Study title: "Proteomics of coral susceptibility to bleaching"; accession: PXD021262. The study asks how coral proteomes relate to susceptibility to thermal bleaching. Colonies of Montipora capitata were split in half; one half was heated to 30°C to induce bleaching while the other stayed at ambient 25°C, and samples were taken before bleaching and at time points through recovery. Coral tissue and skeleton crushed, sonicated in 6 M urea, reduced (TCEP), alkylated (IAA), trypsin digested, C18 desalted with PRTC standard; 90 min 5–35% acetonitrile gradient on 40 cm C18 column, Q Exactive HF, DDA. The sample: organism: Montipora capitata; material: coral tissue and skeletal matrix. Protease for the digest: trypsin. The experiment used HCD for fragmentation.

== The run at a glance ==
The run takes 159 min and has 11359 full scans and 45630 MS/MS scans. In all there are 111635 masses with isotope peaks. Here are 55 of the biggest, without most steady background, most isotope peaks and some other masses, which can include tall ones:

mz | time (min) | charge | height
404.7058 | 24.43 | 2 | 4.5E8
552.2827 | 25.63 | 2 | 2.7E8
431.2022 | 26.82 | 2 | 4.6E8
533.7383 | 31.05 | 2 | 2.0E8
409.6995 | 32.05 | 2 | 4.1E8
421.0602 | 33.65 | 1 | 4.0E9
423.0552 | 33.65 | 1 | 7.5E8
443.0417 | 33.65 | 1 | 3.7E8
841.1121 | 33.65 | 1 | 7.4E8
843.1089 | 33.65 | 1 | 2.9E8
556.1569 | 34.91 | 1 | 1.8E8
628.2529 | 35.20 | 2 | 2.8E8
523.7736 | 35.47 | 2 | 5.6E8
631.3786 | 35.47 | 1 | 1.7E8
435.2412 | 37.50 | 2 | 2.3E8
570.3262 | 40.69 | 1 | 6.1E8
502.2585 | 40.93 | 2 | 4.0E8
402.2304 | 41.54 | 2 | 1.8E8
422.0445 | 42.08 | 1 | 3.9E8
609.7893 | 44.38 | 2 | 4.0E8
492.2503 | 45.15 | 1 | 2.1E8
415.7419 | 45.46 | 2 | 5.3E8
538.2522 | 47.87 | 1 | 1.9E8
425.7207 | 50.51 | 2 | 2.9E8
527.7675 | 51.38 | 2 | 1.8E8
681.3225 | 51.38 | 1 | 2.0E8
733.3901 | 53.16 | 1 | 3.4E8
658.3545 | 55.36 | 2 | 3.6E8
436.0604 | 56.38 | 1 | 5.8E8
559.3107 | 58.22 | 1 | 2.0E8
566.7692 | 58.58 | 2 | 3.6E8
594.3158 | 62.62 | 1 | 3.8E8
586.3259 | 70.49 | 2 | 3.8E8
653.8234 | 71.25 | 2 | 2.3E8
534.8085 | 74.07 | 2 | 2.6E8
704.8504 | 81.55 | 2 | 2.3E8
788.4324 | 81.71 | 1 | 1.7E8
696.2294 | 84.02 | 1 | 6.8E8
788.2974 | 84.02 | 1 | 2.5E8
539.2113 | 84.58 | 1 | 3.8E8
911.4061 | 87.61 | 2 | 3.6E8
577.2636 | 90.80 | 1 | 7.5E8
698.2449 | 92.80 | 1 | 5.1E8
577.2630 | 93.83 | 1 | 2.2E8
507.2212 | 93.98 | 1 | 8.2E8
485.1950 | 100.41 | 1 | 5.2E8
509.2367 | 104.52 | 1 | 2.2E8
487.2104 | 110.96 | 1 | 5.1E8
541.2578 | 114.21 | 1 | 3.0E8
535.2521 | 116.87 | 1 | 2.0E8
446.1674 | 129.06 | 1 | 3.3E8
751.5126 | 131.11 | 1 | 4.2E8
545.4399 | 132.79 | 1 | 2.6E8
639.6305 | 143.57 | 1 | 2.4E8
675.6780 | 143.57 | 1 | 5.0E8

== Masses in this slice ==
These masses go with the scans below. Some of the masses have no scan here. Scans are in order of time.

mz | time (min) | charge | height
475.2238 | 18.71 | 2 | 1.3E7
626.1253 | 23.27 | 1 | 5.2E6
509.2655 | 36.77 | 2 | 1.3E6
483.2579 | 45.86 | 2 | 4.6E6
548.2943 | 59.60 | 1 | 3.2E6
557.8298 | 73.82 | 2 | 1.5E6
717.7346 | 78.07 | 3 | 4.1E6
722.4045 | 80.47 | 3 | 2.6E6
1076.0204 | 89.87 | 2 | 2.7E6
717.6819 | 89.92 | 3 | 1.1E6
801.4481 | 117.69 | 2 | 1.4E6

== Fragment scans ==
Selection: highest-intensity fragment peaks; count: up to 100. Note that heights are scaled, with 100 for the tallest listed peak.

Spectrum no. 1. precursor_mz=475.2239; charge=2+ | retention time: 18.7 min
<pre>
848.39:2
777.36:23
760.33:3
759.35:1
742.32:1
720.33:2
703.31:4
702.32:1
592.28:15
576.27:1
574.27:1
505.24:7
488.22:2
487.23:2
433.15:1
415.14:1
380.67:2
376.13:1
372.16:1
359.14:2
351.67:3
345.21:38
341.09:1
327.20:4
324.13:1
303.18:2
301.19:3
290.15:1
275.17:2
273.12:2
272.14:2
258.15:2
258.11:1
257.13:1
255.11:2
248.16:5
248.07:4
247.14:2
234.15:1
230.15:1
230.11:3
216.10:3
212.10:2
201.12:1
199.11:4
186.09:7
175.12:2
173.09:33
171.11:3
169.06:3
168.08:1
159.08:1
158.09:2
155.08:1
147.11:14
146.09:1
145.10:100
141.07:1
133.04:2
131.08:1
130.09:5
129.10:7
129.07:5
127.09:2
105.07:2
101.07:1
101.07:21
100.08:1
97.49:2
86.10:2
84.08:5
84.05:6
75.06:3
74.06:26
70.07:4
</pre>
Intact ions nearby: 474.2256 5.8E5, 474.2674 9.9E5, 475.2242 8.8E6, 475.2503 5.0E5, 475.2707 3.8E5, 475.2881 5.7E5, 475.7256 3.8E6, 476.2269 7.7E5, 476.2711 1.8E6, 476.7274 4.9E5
Labelled peaks:
147.11	y(1)
248.16	y(2)
345.21	y(3)
505.24	y(4)
592.28	y(5)
720.33	y(6)
777.36	y(7)
848.39	y(8)
173.09	b(2)
230.11	b(3)
129.10	y(1)-H2O
130.09	y(1)-NH3
230.15	y(2)-H2O
327.20	y(3)-H2O
487.23	y(4)-H2O
488.22	y(4)-NH3
574.27	y(5)-H2O
702.32	y(6)-H2O
703.31	y(6)-NH3
351.67	y(6)-H2O^2
759.35	y(7)-H2O
760.33	y(7)-NH3
380.67	y(7)-NH3^2
155.08	b(2)-H2O
212.10	b(3)-H2O
74.06	a(1)
145.10	a(2)
129.07	AG internal
158.09	GQ-CO internal
171.11	PT-CO internal
186.09	GQ internal
199.11	PT internal
216.10	QS internal
248.07	SC(cam) internal
255.11	GQS-H2O internal
257.13	AGQ internal
273.12	GQS internal
359.14	C(cam)PT internal
376.13	QSC(cam) internal
433.15	GQSC(cam) internal
70.07	imm(P)
84.05	imm(Q-NH3)
84.08	imm(K-NH3)
101.07	imm(Q)
133.04	imm(C(cam))
Top hit: TAGQSC(cam)PTK
Probability: 99%

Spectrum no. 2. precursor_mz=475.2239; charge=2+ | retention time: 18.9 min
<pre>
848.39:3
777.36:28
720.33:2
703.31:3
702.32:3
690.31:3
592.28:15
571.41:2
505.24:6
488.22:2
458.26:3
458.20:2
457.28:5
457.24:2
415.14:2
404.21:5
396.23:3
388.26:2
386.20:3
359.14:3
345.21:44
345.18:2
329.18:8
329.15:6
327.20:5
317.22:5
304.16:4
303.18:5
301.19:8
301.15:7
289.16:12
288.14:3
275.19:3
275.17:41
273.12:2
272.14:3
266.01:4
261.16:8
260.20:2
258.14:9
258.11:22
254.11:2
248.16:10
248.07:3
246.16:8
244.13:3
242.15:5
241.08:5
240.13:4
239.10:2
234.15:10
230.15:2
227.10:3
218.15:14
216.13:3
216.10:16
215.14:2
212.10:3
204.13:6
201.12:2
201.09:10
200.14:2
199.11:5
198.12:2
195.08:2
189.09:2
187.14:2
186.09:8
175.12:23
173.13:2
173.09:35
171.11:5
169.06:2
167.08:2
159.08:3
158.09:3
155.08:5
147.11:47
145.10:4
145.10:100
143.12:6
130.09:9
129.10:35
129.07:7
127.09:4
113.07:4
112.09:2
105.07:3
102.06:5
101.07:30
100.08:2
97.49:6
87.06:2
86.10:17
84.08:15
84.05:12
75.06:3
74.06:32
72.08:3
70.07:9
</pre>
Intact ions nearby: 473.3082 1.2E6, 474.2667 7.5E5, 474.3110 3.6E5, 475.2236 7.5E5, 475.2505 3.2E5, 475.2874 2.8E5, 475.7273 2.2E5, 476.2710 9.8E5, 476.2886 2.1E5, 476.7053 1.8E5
The same precursor as scan 1 and at about the same time. Shared peaks include that scan's y(1), y(2), y(3), y(4), y(5), y(6), y(7) and y(8).
Labelled peaks:
147.11	y(1)
248.16	y(2)
345.21	y(3)
505.24	y(4)
592.28	y(5)
720.33	y(6)
777.36	y(7)
848.39	y(8)
173.09	b(2)
129.10	y(1)-H2O
130.09	y(1)-NH3
230.15	y(2)-H2O
327.20	y(3)-H2O
488.22	y(4)-NH3
702.32	y(6)-H2O
703.31	y(6)-NH3
155.08	b(2)-H2O
212.10	b(3)-H2O
74.06	a(1)
145.10	a(2)
129.07	AG internal
158.09	GQ-CO internal
171.11	PT-CO internal
186.09	GQ internal
199.11	PT internal
216.10	QS internal
248.07	SC(cam) internal
273.12	GQS internal
359.14	C(cam)PT internal
70.07	imm(P)
84.05	imm(Q-NH3)
84.08	imm(K-NH3)
101.07	imm(Q)
Top hit: TAGQSC(cam)PTK
Probability: 99%

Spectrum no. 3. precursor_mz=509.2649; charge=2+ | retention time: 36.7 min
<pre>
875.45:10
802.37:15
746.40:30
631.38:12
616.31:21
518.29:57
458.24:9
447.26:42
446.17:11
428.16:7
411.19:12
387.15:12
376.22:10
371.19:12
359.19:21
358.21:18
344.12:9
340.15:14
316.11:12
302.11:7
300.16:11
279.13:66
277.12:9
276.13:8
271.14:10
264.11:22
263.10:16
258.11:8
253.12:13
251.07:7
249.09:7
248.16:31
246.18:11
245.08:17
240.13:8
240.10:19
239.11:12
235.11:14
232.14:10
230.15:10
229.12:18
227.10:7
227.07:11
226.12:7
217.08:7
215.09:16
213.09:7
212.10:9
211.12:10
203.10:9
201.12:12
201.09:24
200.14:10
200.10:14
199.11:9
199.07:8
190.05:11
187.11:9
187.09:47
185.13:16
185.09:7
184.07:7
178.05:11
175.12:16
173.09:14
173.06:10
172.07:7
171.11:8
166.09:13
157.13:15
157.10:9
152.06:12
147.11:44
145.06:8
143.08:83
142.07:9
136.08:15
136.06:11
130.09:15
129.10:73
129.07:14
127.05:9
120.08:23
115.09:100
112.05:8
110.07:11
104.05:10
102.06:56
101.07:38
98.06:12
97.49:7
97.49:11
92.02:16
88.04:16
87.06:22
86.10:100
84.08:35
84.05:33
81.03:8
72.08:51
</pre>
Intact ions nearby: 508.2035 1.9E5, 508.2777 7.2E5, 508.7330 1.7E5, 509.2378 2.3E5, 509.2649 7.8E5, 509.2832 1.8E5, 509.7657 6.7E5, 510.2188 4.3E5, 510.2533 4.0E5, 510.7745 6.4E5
Labelled peaks:
147.11	y(1)
248.16	y(2)
376.22	y(3)
447.26	y(4)
518.29	y(5)
631.38	y(6)
746.40	y(7)
875.45	y(8)
143.08	b(2)
387.15	b(4)
129.10	y(1)-H2O
130.09	y(1)-NH3
230.15	y(2)-H2O
358.21	y(3)-H2O
359.19	y(3)-NH3
115.09	a(2)
271.14	AAQ internal
300.16	DLA internal
316.11	AED internal
371.19	DLAA internal
84.05	imm(E-H2O)
84.08	imm(K-NH3)
86.10	imm(L/I)
88.04	imm(D)
101.07	imm(Q)
102.06	imm(E)
Top hit: AAEDLAAQTK
Probability: 99%

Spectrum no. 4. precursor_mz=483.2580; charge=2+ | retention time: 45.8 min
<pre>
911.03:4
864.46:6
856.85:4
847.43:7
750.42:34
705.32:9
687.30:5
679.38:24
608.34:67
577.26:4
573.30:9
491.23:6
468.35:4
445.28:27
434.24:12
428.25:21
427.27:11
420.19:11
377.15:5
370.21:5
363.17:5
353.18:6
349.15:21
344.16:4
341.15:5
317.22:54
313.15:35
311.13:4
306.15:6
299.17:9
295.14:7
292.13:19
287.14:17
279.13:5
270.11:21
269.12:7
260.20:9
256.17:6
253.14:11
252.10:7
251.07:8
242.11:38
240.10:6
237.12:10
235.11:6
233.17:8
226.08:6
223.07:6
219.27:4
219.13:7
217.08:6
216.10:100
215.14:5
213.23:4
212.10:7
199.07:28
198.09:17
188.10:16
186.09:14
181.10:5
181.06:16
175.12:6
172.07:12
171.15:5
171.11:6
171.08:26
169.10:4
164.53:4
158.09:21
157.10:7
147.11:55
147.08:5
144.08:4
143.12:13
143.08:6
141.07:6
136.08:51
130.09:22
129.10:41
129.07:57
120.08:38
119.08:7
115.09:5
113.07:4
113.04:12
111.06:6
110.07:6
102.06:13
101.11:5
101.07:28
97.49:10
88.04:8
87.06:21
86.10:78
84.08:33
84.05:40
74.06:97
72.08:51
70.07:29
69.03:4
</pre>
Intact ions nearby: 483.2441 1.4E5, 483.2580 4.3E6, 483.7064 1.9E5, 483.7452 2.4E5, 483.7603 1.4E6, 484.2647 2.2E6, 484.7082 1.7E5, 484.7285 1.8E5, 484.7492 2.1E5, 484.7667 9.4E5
Labelled peaks:
147.11	y(1)
260.20	y(2)
317.22	y(3)
445.28	y(4)
608.34	y(5)
679.38	y(6)
750.42	y(7)
864.46	y(8)
216.10	b(2)
287.14	b(3)
129.10	y(1)-H2O
130.09	y(1)-NH3
427.27	y(4)-H2O
428.25	y(4)-NH3
847.43	y(8)-NH3
198.09	b(2)-H2O
199.07	b(2)-NH3
269.12	b(3)-H2O
270.11	b(3)-NH3
341.15	b(4)-NH3
74.06	a(1)
188.10	a(2)
115.09	AA-CO internal
143.08	AA internal
143.12	GL-CO internal
158.09	NA-CO internal
171.11	GL internal
186.09	NA internal
235.11	AY internal
292.13	YQ internal
299.17	QGL internal
306.15	AAY internal
349.15	YQG internal
363.17	AYQ internal
420.19	NAAY internal
84.05	imm(Q-NH3)
84.08	imm(K-NH3)
86.10	imm(L/I)
87.06	imm(N)
101.07	imm(Q)
101.11	imm(K)
136.08	imm(Y)
Top hit: TNAAYQGLK
Probability: 99%

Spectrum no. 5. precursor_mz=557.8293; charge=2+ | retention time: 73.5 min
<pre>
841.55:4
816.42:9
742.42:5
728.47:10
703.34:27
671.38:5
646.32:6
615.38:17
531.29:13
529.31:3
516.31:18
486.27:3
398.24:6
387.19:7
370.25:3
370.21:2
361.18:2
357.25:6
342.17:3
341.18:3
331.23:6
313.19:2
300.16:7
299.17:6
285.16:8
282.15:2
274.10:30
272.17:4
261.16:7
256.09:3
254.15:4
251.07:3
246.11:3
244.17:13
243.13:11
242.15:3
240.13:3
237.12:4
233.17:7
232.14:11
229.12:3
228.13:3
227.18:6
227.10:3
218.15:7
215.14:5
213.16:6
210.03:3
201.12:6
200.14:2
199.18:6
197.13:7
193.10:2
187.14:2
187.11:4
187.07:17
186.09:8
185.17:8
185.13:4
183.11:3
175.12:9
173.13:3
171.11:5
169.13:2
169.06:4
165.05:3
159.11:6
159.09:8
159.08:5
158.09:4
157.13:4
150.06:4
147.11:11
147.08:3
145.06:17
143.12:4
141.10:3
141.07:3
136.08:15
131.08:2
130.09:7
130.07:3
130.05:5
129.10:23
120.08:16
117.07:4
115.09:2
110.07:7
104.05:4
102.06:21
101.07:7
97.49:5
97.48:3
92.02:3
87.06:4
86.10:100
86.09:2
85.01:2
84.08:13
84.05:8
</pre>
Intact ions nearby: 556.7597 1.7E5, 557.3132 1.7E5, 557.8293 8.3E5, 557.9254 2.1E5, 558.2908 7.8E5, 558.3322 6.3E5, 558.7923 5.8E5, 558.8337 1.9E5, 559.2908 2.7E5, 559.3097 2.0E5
Labelled peaks:
147.11	y(1)
218.15	y(2)
331.23	y(3)
516.31	y(5)
615.38	y(6)
728.47	y(7)
841.55	y(8)
145.06	b(2)
274.10	b(3)
387.19	b(4)
129.10	y(1)-H2O
130.09	y(1)-NH3
200.14	y(2)-H2O
201.12	y(2)-NH3
256.09	b(3)-H2O
117.07	a(2)
246.11	a(3)
282.15	GEL-H2O internal
285.16	VGQ internal
299.17	GQI internal
300.16	GEL internal
313.19	QIA internal
370.21	GQIA internal
398.24	LVGQ internal
84.05	imm(E-H2O)
84.08	imm(K-NH3)
86.10	imm(L/I)
101.07	imm(Q)
102.06	imm(E)
Top hit: SGELLVGQIAK
Probability: 99%

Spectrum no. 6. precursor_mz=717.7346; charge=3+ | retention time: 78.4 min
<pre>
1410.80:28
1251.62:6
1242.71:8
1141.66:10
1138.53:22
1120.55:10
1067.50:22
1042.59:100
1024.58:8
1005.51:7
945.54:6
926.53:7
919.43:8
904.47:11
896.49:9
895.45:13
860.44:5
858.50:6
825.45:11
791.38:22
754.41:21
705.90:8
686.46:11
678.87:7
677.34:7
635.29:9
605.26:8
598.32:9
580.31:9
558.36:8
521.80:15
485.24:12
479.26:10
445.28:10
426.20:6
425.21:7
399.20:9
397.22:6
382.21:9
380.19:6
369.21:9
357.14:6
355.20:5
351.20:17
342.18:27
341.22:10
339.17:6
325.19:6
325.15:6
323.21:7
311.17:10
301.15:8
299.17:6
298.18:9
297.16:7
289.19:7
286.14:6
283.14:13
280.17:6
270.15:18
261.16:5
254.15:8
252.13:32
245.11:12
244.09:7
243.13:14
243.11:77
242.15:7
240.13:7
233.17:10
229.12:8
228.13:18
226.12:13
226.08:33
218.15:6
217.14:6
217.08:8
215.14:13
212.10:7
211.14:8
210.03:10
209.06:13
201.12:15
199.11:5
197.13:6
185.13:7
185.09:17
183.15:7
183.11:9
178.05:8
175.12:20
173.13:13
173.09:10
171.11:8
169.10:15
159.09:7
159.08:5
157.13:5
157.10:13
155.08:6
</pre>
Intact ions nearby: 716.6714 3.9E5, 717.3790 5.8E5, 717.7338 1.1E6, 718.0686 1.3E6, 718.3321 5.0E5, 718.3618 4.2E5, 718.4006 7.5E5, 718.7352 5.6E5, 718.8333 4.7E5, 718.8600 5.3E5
Labelled peaks:
218.15	y(2)
289.19	y(3)
445.28	y(5)
558.36	y(6)
686.46	y(7)
858.50	y(9)
945.54	y(10)
1042.59	y(11)
521.80	y(11)^2
1141.66	y(12)
1242.71	y(13)
1410.80	y(15)
705.90	y(15)^2
243.11	b(2)
342.18	b(3)
201.12	y(2)-NH3
1024.58	y(11)-H2O
226.08	b(2)-NH3
325.15	b(3)-NH3
425.21	b(4)-H2O
426.20	b(4)-NH3
226.12	GAP internal
228.13	AVG internal
240.13	APA internal
242.15	VAA internal
252.13	PAT-H2O internal
270.15	PAT internal
280.17	TVP-H2O internal
297.16	GAPA internal
298.18	TVP internal
299.17	AVGA internal
301.15	GDK internal
325.19	VGAP internal
341.22	IGVA internal
357.14	PSGD internal
369.21	PATV internal
485.24	PSGDK internal
598.32	PSGDKI internal
Top hit: NQVTAVGAPATVPSGDKIGVAAK
Probability: 99%

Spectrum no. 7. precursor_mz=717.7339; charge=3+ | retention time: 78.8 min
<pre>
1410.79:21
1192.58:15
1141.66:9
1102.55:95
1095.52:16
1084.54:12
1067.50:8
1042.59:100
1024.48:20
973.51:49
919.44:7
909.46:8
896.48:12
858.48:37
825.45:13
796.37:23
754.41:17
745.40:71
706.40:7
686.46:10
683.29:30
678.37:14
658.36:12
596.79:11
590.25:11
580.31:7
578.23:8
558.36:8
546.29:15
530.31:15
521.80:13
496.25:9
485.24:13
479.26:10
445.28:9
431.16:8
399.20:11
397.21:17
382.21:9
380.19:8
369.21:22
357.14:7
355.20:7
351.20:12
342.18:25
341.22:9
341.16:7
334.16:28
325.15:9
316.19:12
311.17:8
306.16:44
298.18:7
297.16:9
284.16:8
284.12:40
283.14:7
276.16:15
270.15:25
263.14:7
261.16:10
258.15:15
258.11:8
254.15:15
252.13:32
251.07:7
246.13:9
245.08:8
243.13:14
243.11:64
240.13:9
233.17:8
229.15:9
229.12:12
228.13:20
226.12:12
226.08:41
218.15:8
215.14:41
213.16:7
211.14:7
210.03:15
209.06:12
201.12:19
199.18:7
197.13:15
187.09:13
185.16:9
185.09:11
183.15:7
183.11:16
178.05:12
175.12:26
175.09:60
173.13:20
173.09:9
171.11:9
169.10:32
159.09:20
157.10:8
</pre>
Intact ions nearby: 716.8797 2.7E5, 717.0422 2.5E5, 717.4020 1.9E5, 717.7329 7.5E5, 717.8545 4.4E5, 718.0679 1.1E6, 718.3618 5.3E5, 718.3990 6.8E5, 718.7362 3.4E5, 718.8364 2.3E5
The same precursor as scan 6 and at about the same time. Recurring here: that scan's y(2), y(5), y(6), y(7), y(11), y(11)^2, y(12) and y(15).
Labelled peaks:
218.15	y(2)
445.28	y(5)
558.36	y(6)
686.46	y(7)
1042.59	y(11)
521.80	y(11)^2
1141.66	y(12)
1410.79	y(15)
243.11	b(2)
342.18	b(3)
201.12	y(2)-NH3
226.08	b(2)-NH3
325.15	b(3)-NH3
496.25	b(5)-H2O
Top hit: NQVTAVGAPATVPSGDKIGVAAK
Probability: 90%

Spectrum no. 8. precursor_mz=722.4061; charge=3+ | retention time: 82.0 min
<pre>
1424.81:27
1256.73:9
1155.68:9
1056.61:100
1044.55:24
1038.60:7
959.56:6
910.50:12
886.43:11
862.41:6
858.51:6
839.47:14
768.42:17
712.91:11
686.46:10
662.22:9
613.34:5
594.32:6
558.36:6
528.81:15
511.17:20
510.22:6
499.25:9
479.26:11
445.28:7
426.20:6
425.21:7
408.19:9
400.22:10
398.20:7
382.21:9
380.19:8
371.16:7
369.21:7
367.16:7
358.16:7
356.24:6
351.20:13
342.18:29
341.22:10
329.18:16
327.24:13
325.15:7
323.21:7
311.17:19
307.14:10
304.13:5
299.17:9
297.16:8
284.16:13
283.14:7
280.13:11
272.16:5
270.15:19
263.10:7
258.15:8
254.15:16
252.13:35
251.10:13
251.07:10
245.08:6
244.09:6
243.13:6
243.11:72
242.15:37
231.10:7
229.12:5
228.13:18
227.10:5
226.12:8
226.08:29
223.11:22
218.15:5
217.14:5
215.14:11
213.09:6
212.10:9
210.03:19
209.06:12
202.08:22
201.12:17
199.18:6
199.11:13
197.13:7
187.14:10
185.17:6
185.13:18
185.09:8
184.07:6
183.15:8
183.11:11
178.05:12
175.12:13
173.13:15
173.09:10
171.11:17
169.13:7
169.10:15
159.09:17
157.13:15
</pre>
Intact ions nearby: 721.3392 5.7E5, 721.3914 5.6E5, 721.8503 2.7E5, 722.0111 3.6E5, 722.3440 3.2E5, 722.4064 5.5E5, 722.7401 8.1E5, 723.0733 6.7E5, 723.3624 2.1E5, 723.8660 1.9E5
Labelled peaks: none made
Top hit: no peptide assigned

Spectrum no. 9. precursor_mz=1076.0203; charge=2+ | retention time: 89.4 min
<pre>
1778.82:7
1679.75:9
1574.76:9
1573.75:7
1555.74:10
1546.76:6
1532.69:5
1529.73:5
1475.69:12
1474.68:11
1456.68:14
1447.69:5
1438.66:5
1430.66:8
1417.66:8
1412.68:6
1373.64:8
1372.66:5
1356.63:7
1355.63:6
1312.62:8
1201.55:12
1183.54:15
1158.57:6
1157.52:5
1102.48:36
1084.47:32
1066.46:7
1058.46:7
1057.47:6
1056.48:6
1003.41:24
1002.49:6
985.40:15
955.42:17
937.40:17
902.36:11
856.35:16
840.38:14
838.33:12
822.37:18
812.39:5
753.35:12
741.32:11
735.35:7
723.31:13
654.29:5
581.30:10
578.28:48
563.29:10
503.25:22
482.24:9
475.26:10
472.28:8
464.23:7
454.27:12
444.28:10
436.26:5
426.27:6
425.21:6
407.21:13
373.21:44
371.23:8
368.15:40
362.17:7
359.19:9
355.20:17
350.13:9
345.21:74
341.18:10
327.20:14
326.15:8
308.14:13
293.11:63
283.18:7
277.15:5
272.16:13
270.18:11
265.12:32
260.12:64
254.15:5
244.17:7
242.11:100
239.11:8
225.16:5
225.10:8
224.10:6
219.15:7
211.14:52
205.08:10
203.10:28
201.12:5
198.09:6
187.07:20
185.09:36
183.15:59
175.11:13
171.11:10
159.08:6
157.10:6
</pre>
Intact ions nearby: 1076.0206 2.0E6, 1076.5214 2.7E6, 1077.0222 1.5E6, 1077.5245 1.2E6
Labelled peaks:
205.08	y(2)
368.15	y(3)
578.28	y(5)
1002.49	y(9)
1158.57	y(11)
1417.66	y(14)
1532.69	y(15)
1679.75	y(16)
840.38	y(16)^2
1778.82	y(17)
203.10	b(2)
260.12	b(3)
373.21	b(4)
472.28	b(5)
1373.64	b(14)
1474.68	b(15)
1573.75	b(16)
187.07	y(2)-H2O
350.13	y(3)-H2O
1312.62	y(13)-H2O
185.09	b(2)-H2O
242.11	b(3)-H2O
355.20	b(4)-H2O
454.27	b(5)-H2O
1355.63	b(14)-H2O
1456.68	b(15)-H2O
1555.74	b(16)-H2O
175.11	a(2)
345.21	a(4)
444.28	a(5)
254.15	TGI-H2O internal
270.18	GIV internal
272.16	TGI internal
308.14	SHT-H2O internal
326.15	SHT internal
362.17	VFD internal
371.23	TGIV internal
425.21	VSHT internal
475.26	IVFD internal
503.25	PIYE internal
1356.63	b(14)-H2O isotope
1475.69	b(15) isotope
1574.76	b(16) isotope
Top hit: TTGIVFDSGDGVSHTVPIYEG
Probability: 99%

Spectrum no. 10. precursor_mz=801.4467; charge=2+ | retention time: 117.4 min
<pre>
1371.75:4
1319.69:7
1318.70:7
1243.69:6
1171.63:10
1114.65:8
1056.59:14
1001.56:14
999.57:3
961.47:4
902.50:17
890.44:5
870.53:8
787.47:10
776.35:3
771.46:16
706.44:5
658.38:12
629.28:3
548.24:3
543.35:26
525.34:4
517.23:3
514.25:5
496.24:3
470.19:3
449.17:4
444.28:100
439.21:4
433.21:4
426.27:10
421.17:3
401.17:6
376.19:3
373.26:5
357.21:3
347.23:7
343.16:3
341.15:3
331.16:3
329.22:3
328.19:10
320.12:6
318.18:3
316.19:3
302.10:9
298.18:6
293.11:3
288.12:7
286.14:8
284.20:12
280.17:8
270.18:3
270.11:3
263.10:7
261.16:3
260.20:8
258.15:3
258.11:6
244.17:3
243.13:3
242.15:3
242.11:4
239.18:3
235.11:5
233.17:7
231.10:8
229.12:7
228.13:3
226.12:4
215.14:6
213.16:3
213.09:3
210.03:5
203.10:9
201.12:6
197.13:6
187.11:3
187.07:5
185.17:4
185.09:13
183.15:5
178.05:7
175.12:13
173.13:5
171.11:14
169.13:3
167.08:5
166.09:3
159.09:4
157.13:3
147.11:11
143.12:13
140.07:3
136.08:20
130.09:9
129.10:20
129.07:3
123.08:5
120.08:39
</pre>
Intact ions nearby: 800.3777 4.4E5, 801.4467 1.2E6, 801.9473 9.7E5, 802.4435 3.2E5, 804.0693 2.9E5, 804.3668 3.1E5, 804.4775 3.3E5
Labelled peaks:
147.11	y(1)
260.20	y(2)
347.23	y(3)
444.28	y(4)
543.35	y(5)
658.38	y(6)
771.46	y(7)
870.53	y(8)
999.57	y(9)
1056.59	y(10)
1171.63	y(11)
1318.70	y(12)
171.11	b(2)
284.20	b(3)
129.10	y(1)-H2O
130.09	y(1)-NH3
329.22	y(3)-H2O
426.27	y(4)-H2O
525.34	y(5)-H2O
143.12	a(2)
167.08	PS-H2O internal
169.13	VP-CO internal
173.13	SL-CO internal
185.09	PS internal
185.17	VL-CO internal
187.07	GE internal
197.13	VP internal
201.12	SL internal
213.16	VL internal
229.12	EV internal
233.17	IF-CO internal
235.11	FD-CO internal
261.16	IF internal
263.10	FD internal
280.17	PSL-H2O internal
286.14	GEV internal
298.18	PSL internal
302.10	DGE internal
318.18	GIF internal
320.12	FDG internal
328.19	VLD internal
376.19	IFD internal
401.17	DGEV internal
433.21	GIFD internal
449.17	FDGE internal
120.08	imm(F)
1319.69	y(12) isotope
Top hit: LGIFDGEVLDVPSLK
Probability: 99%

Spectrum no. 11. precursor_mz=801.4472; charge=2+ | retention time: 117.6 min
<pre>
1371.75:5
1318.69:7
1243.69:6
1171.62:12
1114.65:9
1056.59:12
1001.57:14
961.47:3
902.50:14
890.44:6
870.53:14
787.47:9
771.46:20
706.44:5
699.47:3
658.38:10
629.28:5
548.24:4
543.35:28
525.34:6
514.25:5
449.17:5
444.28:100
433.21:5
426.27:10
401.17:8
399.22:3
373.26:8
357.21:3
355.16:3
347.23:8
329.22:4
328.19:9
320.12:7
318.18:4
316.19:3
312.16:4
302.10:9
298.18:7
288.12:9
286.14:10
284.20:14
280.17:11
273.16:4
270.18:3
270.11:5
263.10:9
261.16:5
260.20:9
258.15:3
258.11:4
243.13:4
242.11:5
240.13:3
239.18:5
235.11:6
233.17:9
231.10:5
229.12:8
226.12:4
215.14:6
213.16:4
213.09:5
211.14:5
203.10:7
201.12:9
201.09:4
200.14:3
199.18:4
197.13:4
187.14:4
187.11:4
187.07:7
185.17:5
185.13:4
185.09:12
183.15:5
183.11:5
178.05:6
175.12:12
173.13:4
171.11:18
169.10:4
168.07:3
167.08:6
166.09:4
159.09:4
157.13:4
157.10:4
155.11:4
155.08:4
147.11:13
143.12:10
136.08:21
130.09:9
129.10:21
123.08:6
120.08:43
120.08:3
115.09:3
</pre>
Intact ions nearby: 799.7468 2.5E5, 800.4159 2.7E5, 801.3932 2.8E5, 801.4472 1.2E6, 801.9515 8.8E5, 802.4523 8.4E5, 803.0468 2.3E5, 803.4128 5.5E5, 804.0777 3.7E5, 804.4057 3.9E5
Same precursor as scan 10 and at about the same time. The peaks in common include that scan's y(4), y(5), y(6), y(7), y(8), y(10), y(11) and y(12).
Labelled peaks:
147.11	y(1)
260.20	y(2)
347.23	y(3)
444.28	y(4)
543.35	y(5)
658.38	y(6)
771.46	y(7)
870.53	y(8)
1056.59	y(10)
1171.62	y(11)
1318.69	y(12)
171.11	b(2)
284.20	b(3)
129.10	y(1)-H2O
130.09	y(1)-NH3
329.22	y(3)-H2O
426.27	y(4)-H2O
525.34	y(5)-H2O
143.12	a(2)
157.10	PS-CO internal
167.08	PS-H2O internal
173.13	SL-CO internal
183.11	SL-H2O internal
185.09	PS internal
185.17	VL-CO internal
187.07	GE internal
197.13	VP internal
201.12	SL internal
213.16	VL internal
229.12	EV internal
233.17	IF-CO internal
235.11	FD-CO internal
261.16	IF internal
263.10	FD internal
280.17	PSL-H2O internal
286.14	GEV internal
298.18	PSL internal
302.10	DGE internal
312.16	DVP internal
318.18	GIF internal
320.12	FDG internal
328.19	VLD internal
399.22	GEVL internal
401.17	DGEV internal
433.21	GIFD internal
449.17	FDGE internal
120.08	imm(F)
Top hit: LGIFDGEVLDVPSLK
Probability: 99%

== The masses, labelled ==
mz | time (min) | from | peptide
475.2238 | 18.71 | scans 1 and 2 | TAGQSC(cam)PTK
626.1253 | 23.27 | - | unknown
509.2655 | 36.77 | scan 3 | AAEDLAAQTK
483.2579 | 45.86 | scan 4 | TNAAYQGLK
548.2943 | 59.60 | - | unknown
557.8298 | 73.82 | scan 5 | SGELLVGQIAK
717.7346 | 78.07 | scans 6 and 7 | NQVTAVGAPATVPSGDKIGVAAK
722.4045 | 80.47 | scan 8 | unknown
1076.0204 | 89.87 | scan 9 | TTGIVFDSGDGVSHTVPIYEG
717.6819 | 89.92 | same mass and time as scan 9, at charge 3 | TTGIVFDSGDGVSHTVPIYEG
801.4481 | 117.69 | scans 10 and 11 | LGIFDGEVLDVPSLK